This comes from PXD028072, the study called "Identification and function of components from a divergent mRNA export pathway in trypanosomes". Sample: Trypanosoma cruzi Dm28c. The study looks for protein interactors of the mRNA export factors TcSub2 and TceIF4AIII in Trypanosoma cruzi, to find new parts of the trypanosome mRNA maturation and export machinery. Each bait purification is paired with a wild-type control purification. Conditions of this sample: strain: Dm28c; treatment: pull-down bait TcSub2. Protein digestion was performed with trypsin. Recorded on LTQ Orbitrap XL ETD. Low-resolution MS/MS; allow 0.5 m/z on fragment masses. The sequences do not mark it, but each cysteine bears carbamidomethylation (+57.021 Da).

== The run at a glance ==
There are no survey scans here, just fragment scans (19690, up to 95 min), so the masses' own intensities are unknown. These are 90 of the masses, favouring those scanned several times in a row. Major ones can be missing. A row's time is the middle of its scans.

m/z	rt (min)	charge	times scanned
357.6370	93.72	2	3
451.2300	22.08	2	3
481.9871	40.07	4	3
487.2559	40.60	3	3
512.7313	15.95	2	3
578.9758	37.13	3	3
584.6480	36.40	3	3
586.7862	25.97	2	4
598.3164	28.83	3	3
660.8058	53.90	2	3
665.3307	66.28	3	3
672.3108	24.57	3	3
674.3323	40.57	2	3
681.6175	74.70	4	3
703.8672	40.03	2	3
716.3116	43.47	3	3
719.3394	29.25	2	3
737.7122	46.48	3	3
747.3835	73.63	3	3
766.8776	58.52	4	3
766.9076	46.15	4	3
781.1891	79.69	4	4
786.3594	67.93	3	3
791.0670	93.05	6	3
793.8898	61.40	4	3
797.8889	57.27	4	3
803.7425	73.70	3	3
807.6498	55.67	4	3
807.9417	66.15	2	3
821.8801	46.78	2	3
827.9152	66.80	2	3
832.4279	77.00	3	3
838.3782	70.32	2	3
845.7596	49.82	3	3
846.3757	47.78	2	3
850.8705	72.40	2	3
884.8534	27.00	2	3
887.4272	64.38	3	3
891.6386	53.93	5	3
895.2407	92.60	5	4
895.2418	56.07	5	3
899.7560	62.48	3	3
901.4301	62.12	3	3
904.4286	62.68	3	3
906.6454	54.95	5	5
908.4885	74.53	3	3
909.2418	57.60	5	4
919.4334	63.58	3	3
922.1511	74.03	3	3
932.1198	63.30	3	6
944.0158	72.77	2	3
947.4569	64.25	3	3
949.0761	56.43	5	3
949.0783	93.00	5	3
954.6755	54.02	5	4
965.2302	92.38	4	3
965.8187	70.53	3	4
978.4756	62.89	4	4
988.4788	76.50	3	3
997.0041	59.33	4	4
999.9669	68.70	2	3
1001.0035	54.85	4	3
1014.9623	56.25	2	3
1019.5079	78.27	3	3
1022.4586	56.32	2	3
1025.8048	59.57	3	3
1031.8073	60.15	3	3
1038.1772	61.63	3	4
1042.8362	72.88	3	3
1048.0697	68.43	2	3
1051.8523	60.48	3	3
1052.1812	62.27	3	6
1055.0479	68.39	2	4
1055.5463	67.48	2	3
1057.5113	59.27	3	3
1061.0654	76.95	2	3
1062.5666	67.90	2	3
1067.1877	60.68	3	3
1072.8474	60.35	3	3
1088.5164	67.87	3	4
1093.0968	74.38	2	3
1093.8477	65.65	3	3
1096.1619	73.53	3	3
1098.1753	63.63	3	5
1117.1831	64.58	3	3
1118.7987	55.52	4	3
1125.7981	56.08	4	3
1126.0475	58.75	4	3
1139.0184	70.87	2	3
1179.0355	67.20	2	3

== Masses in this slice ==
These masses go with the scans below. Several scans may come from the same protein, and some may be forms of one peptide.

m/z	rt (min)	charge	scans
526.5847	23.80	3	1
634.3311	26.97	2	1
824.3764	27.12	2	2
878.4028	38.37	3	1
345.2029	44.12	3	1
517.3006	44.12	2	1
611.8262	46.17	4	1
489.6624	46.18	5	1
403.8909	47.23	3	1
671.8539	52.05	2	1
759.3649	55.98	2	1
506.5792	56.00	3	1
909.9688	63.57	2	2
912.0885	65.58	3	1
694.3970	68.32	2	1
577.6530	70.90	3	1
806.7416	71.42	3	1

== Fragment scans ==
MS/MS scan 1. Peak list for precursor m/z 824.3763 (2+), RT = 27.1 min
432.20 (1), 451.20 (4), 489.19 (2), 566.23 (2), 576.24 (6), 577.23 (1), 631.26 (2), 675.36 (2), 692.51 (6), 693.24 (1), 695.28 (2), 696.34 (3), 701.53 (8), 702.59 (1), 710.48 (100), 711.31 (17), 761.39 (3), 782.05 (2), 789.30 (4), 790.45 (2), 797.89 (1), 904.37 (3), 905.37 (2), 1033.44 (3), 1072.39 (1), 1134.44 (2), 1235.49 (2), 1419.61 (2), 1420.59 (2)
Assigned peaks:
y_6 432.20
y_7 489.19
y_8 576.24
y_8 isotope 577.23
y_16-H2O^2+ 701.53
y_16^2+ 710.48
y_10 789.30
y_10 isotope 790.45
y_11 904.37
y_11 isotope 905.37
y_12 1033.44
b_10 1072.39
y_13 1134.44
y_16 1419.61
y_16 isotope 1420.59
Peptide call: VEPSTTEDNVSGGGGGGK
Certainty: 0.99
Other contenders: none found
From: WW domain-containing protein (C4B63_31g100, A0A2V2VAF0)

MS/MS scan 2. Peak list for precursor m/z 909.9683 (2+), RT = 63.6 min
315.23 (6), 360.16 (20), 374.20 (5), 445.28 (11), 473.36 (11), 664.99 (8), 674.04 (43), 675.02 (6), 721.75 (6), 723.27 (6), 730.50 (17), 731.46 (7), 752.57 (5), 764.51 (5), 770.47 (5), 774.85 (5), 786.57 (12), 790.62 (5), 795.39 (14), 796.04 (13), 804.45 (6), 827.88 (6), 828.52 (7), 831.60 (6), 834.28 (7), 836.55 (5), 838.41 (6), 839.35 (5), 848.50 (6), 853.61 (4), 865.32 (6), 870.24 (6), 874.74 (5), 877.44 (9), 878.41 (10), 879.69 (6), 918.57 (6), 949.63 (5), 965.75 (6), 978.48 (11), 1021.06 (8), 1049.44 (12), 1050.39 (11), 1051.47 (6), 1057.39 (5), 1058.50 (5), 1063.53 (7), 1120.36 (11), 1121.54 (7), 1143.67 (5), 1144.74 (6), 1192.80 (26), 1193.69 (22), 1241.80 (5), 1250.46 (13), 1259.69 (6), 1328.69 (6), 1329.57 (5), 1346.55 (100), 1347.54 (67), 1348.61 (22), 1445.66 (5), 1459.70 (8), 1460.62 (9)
Assigned peaks:
b_3 360.16
y_3 374.20
a_4 445.28
b_4 or y_4 473.36
y_12^2+ 674.04
y_13^2+ 730.50
b_7 770.47
y_7 804.45
y_15^2+ 836.55
y_9 1049.44
y_10 1120.36
y_10 isotope 1121.54
y_12 1346.55
y_12 isotope 1347.54
b_13 1445.66
y_13 1459.70
y_13 isotope 1460.62
Peptide call: FVILPEAMNTDDVLNK
Certainty: 0.99
Other contenders: none found
From: Small nuclear ribonucleoprotein (TCDM_14153, V5BVX9)

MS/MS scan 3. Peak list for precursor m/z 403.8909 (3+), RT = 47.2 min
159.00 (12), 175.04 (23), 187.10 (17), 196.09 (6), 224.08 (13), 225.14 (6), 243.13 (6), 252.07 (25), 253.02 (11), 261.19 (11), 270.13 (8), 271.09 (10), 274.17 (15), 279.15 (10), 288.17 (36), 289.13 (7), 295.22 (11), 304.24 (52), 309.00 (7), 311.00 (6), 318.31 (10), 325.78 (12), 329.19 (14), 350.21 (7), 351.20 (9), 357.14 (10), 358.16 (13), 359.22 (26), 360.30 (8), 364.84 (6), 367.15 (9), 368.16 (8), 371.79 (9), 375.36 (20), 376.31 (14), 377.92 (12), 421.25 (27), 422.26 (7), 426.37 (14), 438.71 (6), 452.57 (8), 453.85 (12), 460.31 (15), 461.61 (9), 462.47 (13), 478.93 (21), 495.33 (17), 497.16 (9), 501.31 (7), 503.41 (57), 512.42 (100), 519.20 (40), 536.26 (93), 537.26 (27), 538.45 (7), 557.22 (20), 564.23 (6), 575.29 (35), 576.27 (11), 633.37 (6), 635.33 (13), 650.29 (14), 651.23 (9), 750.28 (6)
Assigned peaks:
y_1 175.04
b_2 187.10
y_2-H2O 270.13
y_2 288.17
b_6^2+ 318.31
y_3 359.22
y_3 isotope 360.30
b_8^2+ 426.37
y_4 460.31
y_9-H2O^2+ 503.41
y_9^2+ 512.42
b_5 536.26
b_5 isotope 537.26
y_5 575.29
y_5 isotope 576.27
b_6 635.33
b_7 750.28
Peptide call: DAVHLVDTALR
Certainty: 0.99
Other contenders: none found
From: WW domain-containing protein (C4B63_31g100, A0A2V2VAF0)

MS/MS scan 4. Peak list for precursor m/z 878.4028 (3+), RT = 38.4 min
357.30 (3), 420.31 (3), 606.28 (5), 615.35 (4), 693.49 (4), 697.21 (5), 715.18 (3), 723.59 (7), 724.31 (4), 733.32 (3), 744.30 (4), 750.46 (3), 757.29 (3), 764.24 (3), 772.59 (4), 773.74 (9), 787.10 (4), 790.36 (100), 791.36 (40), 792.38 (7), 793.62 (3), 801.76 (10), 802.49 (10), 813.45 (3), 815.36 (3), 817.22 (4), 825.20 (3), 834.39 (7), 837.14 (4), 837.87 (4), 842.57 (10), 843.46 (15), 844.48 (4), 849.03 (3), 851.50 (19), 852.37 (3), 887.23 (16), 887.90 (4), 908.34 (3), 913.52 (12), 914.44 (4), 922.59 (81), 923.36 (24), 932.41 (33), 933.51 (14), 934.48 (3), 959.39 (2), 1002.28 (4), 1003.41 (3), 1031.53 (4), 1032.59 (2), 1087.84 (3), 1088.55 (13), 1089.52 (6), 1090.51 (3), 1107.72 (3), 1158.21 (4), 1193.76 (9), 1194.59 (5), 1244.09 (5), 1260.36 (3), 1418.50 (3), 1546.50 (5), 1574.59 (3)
Assigned peaks:
b_3 357.30
y_4 420.31
y_6 606.28
b_5 615.35
y_7 693.49
b_6 744.30
b_13^2+ 773.74
y_8 790.36
y_8 isotope 791.36
b_14^2+ 801.76
b_15-H2O^2+ 842.57
y_9-H2O 843.46
y_9-H2O isotope 844.48
b_15^2+ 851.50
b_16^2+ 887.23
b_17-H2O^2+ 913.52
b_17^2+ 922.59
y_10 932.41
y_10 isotope 933.51
b_8 1002.28
b_8 isotope 1003.41
y_11 1031.53
y_11 isotope 1032.59
y_12 1088.55
y_12 isotope 1089.52
b_21^2+ 1107.72
b_22^2+ 1158.21
b_23^2+ 1193.76
b_10 1260.36
Peptide call: KIDEEEEEEEGEVGVAAPSGETATK
Certainty: 0.99
Other contenders: none found
From: WW domain-containing protein (C4B63_31g100, A0A2V2VAF0)

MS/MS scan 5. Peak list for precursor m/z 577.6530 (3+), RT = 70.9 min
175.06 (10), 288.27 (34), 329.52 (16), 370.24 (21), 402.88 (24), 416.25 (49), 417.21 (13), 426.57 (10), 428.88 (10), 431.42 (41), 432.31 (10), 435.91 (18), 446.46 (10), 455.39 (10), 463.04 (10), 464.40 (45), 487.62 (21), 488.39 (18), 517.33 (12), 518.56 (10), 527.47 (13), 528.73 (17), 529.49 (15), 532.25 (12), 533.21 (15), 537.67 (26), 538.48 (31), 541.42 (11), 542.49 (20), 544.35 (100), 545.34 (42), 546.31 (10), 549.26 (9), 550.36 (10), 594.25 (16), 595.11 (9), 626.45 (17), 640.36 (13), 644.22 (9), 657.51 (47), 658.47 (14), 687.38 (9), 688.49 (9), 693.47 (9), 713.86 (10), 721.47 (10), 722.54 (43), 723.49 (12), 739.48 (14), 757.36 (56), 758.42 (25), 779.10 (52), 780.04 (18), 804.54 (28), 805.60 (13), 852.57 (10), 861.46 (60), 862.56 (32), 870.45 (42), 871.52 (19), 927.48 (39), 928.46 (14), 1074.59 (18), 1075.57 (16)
Assigned peaks:
y_1 175.06
y_2 288.27
b_8-H2O^2+ 370.24
y_6^2+ 402.88
y_3 416.25
y_3 isotope 417.21
y_7^2+ 431.42
b_9^2+ 435.91
b_10-H2O^2+ 455.39
b_10^2+ 464.40
y_4 544.35
y_4 isotope 545.34
b_12^2+ 594.25
y_5-NH3 640.36
b_7 644.22
y_5 657.51
b_14^2+ 722.54
b_8 757.36
b_8 isotope 758.42
b_15^2+ 779.10
y_6 804.54
y_6 isotope 805.60
y_7 861.46
y_7 isotope 862.56
b_9 870.45
b_9 isotope 871.52
b_10 927.48
b_10 isotope 928.46
b_11 1074.59
Peptide call: PAAESSTLIGFLQQLR
Certainty: 0.99
Other contenders: none found
From: Small nuclear ribonucleoprotein (TCDM_14153, V5BVX9)

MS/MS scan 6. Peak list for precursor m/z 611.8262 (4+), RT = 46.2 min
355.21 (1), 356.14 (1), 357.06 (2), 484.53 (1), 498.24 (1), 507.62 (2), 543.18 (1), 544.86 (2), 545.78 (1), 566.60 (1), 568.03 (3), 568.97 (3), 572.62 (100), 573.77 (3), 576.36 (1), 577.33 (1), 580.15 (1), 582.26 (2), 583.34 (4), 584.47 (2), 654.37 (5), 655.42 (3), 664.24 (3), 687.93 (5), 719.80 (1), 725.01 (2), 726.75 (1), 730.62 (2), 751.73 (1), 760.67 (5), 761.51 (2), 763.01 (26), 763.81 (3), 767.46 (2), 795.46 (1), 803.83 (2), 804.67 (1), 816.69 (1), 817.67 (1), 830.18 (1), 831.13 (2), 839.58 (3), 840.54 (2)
Assigned peaks:
y_5 583.34
y_5 isotope 584.47
y_6 654.37
y_21^3+ 763.01
y_7 767.46
b_15^2+ 803.83
b_16^2+ 839.58
Peptide call: ASPQAFVLHHGIYANAIAVEAHK
Certainty: 0.99
Other contenders: none found
From: WW domain-containing protein (C4B63_31g100, A0A2V2VAF0)

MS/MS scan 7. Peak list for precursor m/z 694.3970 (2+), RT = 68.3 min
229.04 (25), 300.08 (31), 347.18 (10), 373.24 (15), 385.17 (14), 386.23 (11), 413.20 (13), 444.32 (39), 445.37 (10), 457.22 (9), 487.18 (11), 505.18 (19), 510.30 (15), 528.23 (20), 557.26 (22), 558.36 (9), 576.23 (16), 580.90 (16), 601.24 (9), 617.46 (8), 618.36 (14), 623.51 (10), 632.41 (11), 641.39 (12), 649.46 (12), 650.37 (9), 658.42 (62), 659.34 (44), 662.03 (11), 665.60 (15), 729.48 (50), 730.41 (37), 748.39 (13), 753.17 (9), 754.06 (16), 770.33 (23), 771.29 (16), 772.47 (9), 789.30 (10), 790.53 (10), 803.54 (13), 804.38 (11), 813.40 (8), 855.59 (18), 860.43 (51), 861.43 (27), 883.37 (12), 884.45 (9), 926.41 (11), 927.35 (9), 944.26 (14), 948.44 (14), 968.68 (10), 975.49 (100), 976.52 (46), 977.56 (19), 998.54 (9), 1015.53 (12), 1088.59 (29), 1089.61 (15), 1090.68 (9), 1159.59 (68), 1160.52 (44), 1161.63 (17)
Assigned peaks:
b_2 229.04
b_3 300.08
y_3 373.24
a_4 385.17
b_4 413.20
y_4 444.32
y_4 isotope 445.37
b_5-H2O 510.30
b_5 528.23
y_5 557.26
y_5 isotope 558.36
y_6 658.42
y_7 729.48
b_8-H2O 813.40
y_8 860.43
y_8 isotope 861.43
b_9-H2O 926.41
y_9 975.49
y_9 isotope 976.52
b_10 1015.53
y_10 1088.59
y_10 isotope 1089.61
y_11 1159.59
y_11 isotope 1160.52
Peptide call: VEALDMATLALLK
Certainty: 0.99
Other contenders: none found
From: WW domain-containing protein (C4B63_31g100, A0A2V2VAF0)

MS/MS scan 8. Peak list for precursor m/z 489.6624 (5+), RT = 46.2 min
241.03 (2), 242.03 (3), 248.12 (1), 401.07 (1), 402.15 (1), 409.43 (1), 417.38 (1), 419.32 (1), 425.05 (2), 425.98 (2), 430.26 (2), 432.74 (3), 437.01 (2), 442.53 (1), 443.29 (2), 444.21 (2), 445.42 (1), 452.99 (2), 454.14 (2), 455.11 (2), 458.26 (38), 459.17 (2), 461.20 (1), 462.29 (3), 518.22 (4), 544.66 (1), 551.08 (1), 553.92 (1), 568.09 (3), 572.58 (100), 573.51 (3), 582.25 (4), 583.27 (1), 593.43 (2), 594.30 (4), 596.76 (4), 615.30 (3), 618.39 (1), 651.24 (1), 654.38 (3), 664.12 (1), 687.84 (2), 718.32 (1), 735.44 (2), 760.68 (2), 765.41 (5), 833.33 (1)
Assigned peaks:
y_6 654.38
Peptide call: ASPQAFVLHHGIYANAIAVEAHK
Certainty: 0.80
Other contenders: none found
From: WW domain-containing protein (C4B63_31g100, A0A2V2VAF0), if the peptide is right

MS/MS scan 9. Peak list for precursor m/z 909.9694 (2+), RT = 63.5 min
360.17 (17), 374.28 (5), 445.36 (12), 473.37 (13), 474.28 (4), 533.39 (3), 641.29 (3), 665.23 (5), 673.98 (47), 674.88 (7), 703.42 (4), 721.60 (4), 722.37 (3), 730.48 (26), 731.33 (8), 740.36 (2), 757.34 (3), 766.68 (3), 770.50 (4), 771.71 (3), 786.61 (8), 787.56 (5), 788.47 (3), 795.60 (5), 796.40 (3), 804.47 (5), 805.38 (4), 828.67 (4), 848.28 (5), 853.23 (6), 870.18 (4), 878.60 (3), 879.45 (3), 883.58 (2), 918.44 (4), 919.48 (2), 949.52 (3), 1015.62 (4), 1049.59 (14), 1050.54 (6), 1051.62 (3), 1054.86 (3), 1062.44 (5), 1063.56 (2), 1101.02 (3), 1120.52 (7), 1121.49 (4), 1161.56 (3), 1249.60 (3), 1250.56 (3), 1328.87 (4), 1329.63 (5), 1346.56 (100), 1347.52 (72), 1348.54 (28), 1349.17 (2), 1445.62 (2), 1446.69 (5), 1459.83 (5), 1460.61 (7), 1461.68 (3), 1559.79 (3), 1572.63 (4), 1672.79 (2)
The same precursor as scan 2 and at about the same time. The peaks in common include that scan's y_3, y_7, y_9, y_10, y_12, y_12^2+, y_13 and y_13^2+.
Assigned peaks:
b_3 360.17
y_3 374.28
a_4 445.36
y_4 or b_4 473.37
y_12^2+ 673.98
y_6 703.42
y_13^2+ 730.48
b_7 770.50
y_7 804.47
b_8-H2O 883.58
y_8 918.44
y_8 isotope 919.48
b_9 1015.62
y_9 1049.59
y_9 isotope 1050.54
y_10 1120.52
y_10 isotope 1121.49
y_11 1249.60
y_11 isotope 1250.56
y_12 1346.56
y_12 isotope 1347.52
b_13 1445.62
y_13 1459.83
b_15 1672.79
Peptide call: FVILPEAMNTDDVLNK
Certainty: 0.99
Other contenders: none found
From: Small nuclear ribonucleoprotein (TCDM_14153, V5BVX9)

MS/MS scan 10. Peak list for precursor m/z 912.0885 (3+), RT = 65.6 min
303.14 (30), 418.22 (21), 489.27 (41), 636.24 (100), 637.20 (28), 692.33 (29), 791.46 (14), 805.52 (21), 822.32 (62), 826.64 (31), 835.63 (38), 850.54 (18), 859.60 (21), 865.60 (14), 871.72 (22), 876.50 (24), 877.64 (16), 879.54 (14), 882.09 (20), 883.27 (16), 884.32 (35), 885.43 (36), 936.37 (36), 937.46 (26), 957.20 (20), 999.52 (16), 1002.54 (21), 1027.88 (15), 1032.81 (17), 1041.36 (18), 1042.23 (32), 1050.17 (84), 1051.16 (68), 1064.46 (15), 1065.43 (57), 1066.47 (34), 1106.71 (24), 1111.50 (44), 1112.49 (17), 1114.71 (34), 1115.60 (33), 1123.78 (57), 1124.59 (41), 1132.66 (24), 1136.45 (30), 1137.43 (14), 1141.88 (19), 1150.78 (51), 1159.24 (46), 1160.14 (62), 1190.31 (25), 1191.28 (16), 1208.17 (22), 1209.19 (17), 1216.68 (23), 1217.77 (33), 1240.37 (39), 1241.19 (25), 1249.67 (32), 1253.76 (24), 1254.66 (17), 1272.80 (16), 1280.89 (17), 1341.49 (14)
Assigned peaks:
y_2 303.14
y_3 418.22
y_4 489.27
y_5 636.24
y_5 isotope 637.20
y_6 822.32
b_15^2+ 835.63
b_8 884.32
y_7 936.37
y_7 isotope 937.46
b_17^2+ 957.20
b_18^2+ 1050.17
y_8 1065.43
y_8 isotope 1066.47
b_10 1111.50
b_10 isotope 1112.49
b_19^2+ 1123.78
y_9 1136.45
y_9 isotope 1137.43
b_20^2+ 1159.24
b_21^2+ 1216.68
b_22^2+ 1280.89
b_12 1341.49
Peptide call: THVFDNAVNITEEQAENWFADQR
Certainty: 0.99
Other contenders: none found
From: WW domain-containing protein (C4B63_31g100, A0A2V2VAF0)

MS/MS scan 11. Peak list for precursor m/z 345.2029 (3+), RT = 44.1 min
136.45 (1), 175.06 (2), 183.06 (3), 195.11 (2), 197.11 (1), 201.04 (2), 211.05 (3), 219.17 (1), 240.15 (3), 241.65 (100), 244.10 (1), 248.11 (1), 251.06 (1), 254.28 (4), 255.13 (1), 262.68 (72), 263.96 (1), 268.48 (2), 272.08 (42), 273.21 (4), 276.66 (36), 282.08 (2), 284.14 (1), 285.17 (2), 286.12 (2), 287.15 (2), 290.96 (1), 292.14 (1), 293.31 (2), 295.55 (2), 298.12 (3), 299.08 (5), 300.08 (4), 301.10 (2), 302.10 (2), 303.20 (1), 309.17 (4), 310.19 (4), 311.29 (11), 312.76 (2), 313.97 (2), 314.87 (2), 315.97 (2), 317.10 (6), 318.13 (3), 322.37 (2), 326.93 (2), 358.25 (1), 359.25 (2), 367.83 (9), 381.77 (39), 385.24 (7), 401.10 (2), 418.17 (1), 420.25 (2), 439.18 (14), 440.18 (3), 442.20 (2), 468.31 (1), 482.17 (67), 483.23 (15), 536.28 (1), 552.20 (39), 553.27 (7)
Assigned peaks:
y_1 175.06
y_4^2+ 241.65
y_2 272.08
b_5^2+ 276.66
y_5^2+ 298.12
b_7^2+ 381.77
y_3 385.24
y_7^2+ 420.25
b_4 439.18
b_4 isotope 440.18
y_4 482.17
y_4 isotope 483.23
b_5 552.20
b_5 isotope 553.27
Peptide call: GHPFLPLPR
Certainty: 0.99
Other contenders: none found
From: WW domain-containing protein (C4B63_31g100, A0A2V2VAF0)

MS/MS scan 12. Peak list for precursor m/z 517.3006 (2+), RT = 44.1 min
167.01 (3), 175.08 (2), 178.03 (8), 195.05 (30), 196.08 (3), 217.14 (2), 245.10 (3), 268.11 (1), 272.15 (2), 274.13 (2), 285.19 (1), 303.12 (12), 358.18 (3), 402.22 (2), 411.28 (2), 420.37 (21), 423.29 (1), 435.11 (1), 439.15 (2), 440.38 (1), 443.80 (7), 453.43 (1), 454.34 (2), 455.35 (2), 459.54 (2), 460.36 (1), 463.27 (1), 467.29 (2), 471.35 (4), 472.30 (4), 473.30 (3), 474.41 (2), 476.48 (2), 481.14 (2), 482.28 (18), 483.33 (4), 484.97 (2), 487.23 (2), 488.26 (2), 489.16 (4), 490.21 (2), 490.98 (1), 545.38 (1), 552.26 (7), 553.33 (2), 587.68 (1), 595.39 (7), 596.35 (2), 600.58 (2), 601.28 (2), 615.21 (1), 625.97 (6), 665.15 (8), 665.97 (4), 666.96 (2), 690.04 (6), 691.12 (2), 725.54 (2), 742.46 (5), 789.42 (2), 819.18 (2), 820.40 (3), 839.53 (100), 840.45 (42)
Same neutral mass as scan 11, at another charge and at about the same time. Shared peaks include scan 11's b_4, b_5, y_2, y_4 and y_7^2+.
Assigned peaks:
a_2 167.01
b_2-NH3 178.03
b_2 195.05
y_2 272.15
y_7^2+ 420.37
b_4 439.15
y_4 482.28
y_4 isotope 483.33
b_5 552.26
b_5 isotope 553.33
y_5 595.39
y_5 isotope 596.35
y_6 742.46
y_7 839.53
y_7 isotope 840.45
Peptide call: GHPFLPLPR
Certainty: 0.99
Other contenders: none found
From: WW domain-containing protein (C4B63_31g100, A0A2V2VAF0)

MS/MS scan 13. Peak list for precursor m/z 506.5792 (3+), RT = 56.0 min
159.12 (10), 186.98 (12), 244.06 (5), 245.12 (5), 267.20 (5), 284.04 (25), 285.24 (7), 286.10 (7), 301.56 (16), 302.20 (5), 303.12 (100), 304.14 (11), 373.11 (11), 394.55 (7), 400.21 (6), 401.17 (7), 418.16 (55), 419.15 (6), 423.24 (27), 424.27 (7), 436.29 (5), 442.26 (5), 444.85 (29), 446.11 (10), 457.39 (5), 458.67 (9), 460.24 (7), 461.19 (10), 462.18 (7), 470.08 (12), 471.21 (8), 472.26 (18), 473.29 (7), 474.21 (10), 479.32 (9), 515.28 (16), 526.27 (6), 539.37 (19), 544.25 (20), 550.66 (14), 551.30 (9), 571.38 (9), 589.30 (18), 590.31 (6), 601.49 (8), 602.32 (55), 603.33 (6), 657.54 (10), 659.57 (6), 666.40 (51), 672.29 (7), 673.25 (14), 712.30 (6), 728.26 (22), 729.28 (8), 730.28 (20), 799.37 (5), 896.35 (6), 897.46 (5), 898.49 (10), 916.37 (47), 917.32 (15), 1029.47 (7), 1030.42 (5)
Assigned peaks:
b_2 186.98
y_4^2+ 245.12
y_5^2+ 301.56
y_2 303.12
y_3-H2O 400.21
y_3-NH3 401.17
y_3 418.16
y_3 isotope 419.15
y_7^2+ 423.24
b_8^2+ 458.67
y_4-NH3 472.26
y_4-NH3 isotope 473.29
b_9^2+ 515.28
b_5-H2O 526.27
b_5 544.25
b_10^2+ 550.66
y_5 602.32
y_5 isotope 603.33
y_11^2+ 666.40
b_12^2+ 672.29
b_6 673.25
b_7-H2O 712.30
b_7 730.28
b_8 916.37
b_8 isotope 917.32
b_9 1029.47
b_9 isotope 1030.42
Peptide call: SVEEVEGWLADQR
Certainty: 0.99
Other contenders: none found
From: WW domain-containing protein (C4B63_31g100, A0A2V2VAF0)

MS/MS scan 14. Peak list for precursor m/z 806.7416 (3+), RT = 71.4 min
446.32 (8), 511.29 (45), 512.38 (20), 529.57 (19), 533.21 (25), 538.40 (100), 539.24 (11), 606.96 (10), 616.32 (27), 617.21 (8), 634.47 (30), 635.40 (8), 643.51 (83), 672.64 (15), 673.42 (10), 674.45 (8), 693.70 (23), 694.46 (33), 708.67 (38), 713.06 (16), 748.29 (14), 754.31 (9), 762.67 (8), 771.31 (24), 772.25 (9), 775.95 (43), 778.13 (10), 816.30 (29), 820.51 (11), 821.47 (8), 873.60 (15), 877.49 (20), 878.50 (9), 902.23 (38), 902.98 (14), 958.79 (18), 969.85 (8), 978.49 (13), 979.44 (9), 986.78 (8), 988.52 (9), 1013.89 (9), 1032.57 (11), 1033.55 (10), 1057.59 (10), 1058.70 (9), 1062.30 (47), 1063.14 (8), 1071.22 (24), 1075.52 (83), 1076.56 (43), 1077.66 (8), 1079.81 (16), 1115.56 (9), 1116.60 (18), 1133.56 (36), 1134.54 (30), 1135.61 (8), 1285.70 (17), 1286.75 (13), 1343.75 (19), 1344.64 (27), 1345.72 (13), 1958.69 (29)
Assigned peaks:
y_4 446.32
y_5 533.21
y_10^2+ 538.40
b_11-H2O^2+ 606.96
y_6 634.47
y_6 isotope 635.40
y_12^2+ 643.51
b_12^2+ 672.64
b_14-H2O^2+ 762.67
b_7-NH3 or b_14^2+ 771.31
y_15^2+ 816.30
y_7 820.51
y_7 isotope 821.47
y_16^2+ 873.60
y_8 877.49
y_8 isotope 878.50
y_17^2+ 902.23
y_18^2+ 958.79
y_9 978.49
y_9 isotope 979.44
b_9 1032.57
y_10-H2O 1057.59
y_10-H2O isotope 1058.70
y_20-H2O^2+ 1062.30
y_20^2+ 1071.22
y_10 1075.52
y_10 isotope 1076.56
b_10-H2O 1115.56
b_10-NH3 1116.60
b_10 1133.56
b_10 isotope 1134.54
y_12 1285.70
y_12 isotope 1286.75
b_12 1343.75
Peptide call: NYPQLGDPFTPLPTGWTSALSR
Certainty: 0.99
Other contenders: none found
From: WW domain-containing protein (C4B63_31g100, A0A2V2VAF0)

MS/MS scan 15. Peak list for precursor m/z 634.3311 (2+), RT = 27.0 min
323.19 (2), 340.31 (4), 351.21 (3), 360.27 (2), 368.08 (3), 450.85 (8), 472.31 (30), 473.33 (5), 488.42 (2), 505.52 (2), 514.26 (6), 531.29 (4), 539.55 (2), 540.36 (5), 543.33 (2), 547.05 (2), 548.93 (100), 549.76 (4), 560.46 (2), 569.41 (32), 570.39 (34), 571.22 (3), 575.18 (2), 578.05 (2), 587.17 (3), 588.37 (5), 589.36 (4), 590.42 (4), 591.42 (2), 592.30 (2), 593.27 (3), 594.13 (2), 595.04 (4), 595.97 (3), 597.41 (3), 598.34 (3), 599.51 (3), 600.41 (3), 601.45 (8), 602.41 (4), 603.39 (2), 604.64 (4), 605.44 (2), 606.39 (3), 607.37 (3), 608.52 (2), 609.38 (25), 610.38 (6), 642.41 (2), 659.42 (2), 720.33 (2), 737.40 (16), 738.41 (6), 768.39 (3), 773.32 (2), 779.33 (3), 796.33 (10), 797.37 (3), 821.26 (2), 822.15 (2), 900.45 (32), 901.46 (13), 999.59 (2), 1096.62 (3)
Assigned peaks:
b_4-NH3 351.21
y_4 472.31
y_4 isotope 473.33
b_5-NH3 514.26
b_5 531.29
y_9^2+ 548.93
y_5 609.38
y_5 isotope 610.38
b_6 659.42
y_6 737.40
y_6 isotope 738.41
a_7 768.39
b_7-NH3 779.33
b_7 796.33
b_7 isotope 797.37
y_7 900.45
y_7 isotope 901.46
y_8 999.59
y_9 1096.62
Peptide call: GNPVYQHPVTR
Certainty: 0.99
Other contenders: none found
From: WW domain-containing protein (C4B63_31g100, A0A2V2VAF0)

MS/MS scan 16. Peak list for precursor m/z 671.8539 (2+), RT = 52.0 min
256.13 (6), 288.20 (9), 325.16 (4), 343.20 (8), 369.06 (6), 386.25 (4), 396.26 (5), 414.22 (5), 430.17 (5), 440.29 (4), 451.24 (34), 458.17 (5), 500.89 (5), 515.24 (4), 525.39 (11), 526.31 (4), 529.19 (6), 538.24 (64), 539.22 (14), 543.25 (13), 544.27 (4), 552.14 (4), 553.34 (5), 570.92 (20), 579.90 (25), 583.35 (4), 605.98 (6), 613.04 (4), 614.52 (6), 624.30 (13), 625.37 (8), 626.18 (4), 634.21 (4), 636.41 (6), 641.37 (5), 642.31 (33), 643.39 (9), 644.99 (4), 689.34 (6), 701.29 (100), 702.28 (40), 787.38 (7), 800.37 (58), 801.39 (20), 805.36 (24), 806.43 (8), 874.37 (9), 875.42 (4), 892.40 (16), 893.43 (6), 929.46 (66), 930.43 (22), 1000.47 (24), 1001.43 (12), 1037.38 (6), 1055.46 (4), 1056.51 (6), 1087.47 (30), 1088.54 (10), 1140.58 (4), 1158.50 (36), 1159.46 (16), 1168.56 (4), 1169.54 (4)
Assigned peaks:
b_3 256.13
y_2 288.20
b_4-H2O 325.16
b_4 343.20
a_5 386.25
b_5-H2O 396.26
b_5 414.22
y_3 451.24
y_8^2+ 500.89
a_6 515.24
y_4 538.24
y_4 isotope 539.22
b_6 543.25
y_10-H2O^2+ 570.92
y_10^2+ 579.90
b_7-H2O 624.30
y_11^2+ 636.41
b_7 642.31
b_7 isotope 643.39
y_5 701.29
y_5 isotope 702.28
b_8-H2O 787.38
y_6 800.37
y_6 isotope 801.39
b_8 805.36
b_8 isotope 806.43
b_9-H2O 874.37
b_9-H2O isotope 875.42
b_9 892.40
b_9 isotope 893.43
y_7 929.46
y_7 isotope 930.43
y_8 1000.47
y_8 isotope 1001.43
b_10-H2O 1037.38
b_10 1055.46
y_9 1087.47
y_9 isotope 1088.54
y_10 1158.50
y_10 isotope 1159.46
b_11 1168.56
b_11 isotope 1169.54
Peptide call: AIASAEVYSYLR
Certainty: 0.99
Other contenders: none found
From: WW domain-containing protein (C4B63_31g100, A0A2V2VAF0)

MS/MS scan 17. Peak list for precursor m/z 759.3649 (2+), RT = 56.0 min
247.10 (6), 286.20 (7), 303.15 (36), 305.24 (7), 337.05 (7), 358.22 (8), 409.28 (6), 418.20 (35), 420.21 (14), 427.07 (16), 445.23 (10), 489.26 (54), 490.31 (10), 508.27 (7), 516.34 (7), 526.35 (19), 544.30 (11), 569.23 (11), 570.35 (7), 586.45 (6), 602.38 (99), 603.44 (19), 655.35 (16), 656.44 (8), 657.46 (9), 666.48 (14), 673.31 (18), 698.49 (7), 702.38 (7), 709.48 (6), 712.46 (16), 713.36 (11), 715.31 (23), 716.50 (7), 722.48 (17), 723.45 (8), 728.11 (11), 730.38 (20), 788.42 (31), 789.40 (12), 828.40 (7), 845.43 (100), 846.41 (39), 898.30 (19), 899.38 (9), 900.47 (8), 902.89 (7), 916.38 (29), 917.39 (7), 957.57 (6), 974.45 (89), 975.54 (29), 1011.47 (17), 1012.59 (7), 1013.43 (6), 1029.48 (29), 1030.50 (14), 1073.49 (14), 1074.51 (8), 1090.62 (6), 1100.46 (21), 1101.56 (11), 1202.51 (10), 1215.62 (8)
The same neutral mass as scan 13, at another charge and at about the same time. Recurring here: scan 13's b_6, b_7, b_8, b_9, y_2, y_3, y_5 and y_11^2+.
Assigned peaks:
y_2-NH3 286.20
y_2 303.15
y_3 418.20
b_4 445.23
y_4 489.26
y_4 isotope 490.31
a_5 516.34
b_5-H2O 526.35
b_5 544.30
y_5 602.38
y_5 isotope 603.44
b_6-H2O 655.35
b_6-H2O isotope 656.44
y_11-H2O^2+ 657.46
y_11^2+ 666.48
b_6 673.31
a_7 702.38
b_7 730.38
y_6 788.42
y_6 isotope 789.40
y_7-NH3 828.40
y_7 845.43
y_7 isotope 846.41
b_8-H2O 898.30
b_8-H2O isotope 899.38
b_8 916.38
b_8 isotope 917.39
y_8-NH3 957.57
y_8 974.45
y_8 isotope 975.54
b_9-H2O 1011.47
b_9-H2O isotope 1012.59
b_9 1029.48
b_9 isotope 1030.50
y_9 1073.49
y_9 isotope 1074.51
b_10 1100.46
b_10 isotope 1101.56
y_10 1202.51
b_11 1215.62
Peptide call: SVEEVEGWLADQR
Certainty: 0.99
Other contenders: none found
From: WW domain-containing protein (C4B63_31g100, A0A2V2VAF0)

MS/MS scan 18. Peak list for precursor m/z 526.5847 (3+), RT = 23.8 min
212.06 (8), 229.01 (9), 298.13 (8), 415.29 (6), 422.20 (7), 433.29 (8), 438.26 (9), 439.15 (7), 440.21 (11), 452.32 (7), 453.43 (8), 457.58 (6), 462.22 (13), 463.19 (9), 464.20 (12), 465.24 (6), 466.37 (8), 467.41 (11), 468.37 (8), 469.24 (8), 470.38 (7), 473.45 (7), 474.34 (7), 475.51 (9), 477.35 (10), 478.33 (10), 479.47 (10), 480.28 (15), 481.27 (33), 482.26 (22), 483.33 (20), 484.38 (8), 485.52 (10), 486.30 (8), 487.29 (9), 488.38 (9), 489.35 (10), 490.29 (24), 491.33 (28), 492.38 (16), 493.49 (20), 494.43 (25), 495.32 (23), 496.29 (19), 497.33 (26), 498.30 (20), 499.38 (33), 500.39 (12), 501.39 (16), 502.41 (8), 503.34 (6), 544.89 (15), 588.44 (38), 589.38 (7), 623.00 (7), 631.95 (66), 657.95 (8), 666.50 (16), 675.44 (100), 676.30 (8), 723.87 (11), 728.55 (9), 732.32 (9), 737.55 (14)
Assigned peaks:
b_2-NH3 212.06
b_2 229.01
b_3-H2O 298.13
y_4 or b_5 490.29
y_9^2+ 501.39
b_11^2+ or y_10^2+ 544.89
y_11^2+ 588.44
y_12^2+ 631.95
y_13^2+ 675.44
y_14^2+ 732.32
Peptide call: NNSSSSSSTHVLTEK
Certainty: 0.99
Other contenders: none found
From: WW domain-containing protein (C4B63_31g100, A0A2V2VAF0)

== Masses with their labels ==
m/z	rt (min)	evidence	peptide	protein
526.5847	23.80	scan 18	NNSSSSSSTHVLTEK	WW domain-containing protein (A0A2V2VAF0)
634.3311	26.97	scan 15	GNPVYQHPVTR	WW domain-containing protein (A0A2V2VAF0)
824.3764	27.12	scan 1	VEPSTTEDNVSGGGGGGK	WW domain-containing protein (A0A2V2VAF0)
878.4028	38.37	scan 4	KIDEEEEEEEGEVGVAAPSGETATK	WW domain-containing protein (A0A2V2VAF0)
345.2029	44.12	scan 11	GHPFLPLPR	WW domain-containing protein (A0A2V2VAF0)
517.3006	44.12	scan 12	GHPFLPLPR	WW domain-containing protein (A0A2V2VAF0)
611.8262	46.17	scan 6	ASPQAFVLHHGIYANAIAVEAHK	WW domain-containing protein (A0A2V2VAF0)
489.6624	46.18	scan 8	ASPQAFVLHHGIYANAIAVEAHK (uncertain)	WW domain-containing protein (A0A2V2VAF0), if the peptide is right
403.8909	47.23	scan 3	DAVHLVDTALR	WW domain-containing protein (A0A2V2VAF0)
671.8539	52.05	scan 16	AIASAEVYSYLR	WW domain-containing protein (A0A2V2VAF0)
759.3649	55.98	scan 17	SVEEVEGWLADQR	WW domain-containing protein (A0A2V2VAF0)
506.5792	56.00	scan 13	SVEEVEGWLADQR	WW domain-containing protein (A0A2V2VAF0)
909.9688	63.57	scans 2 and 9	FVILPEAMNTDDVLNK	Small nuclear ribonucleoprotein (V5BVX9)
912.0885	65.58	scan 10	THVFDNAVNITEEQAENWFADQR	WW domain-containing protein (A0A2V2VAF0)
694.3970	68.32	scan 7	VEALDMATLALLK	WW domain-containing protein (A0A2V2VAF0)
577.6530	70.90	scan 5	PAAESSTLIGFLQQLR	Small nuclear ribonucleoprotein (V5BVX9)
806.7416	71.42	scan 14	NYPQLGDPFTPLPTGWTSALSR	WW domain-containing protein (A0A2V2VAF0)

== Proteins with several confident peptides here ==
- Scans 1, 3, 4, 6, 7, 10, 11, 12, 13, 14, 15, 16, 17 and 18: 12 peptides of WW domain-containing protein (C4B63_31g100, A0A2V2VAF0). These scans cover residues 1161-1216, 1287-1308, 1373-1420, 1423-1435, 1506-1514, 1534-1544 and 1549-1584 of its 1666 residues. Scan 8 may belong here too.
- Scans 2, 5 and 9: 2 peptides of Small nuclear ribonucleoprotein (TCDM_14153, V5BVX9). These scans cover residues 2-17 and 73-88 of its 98 residues.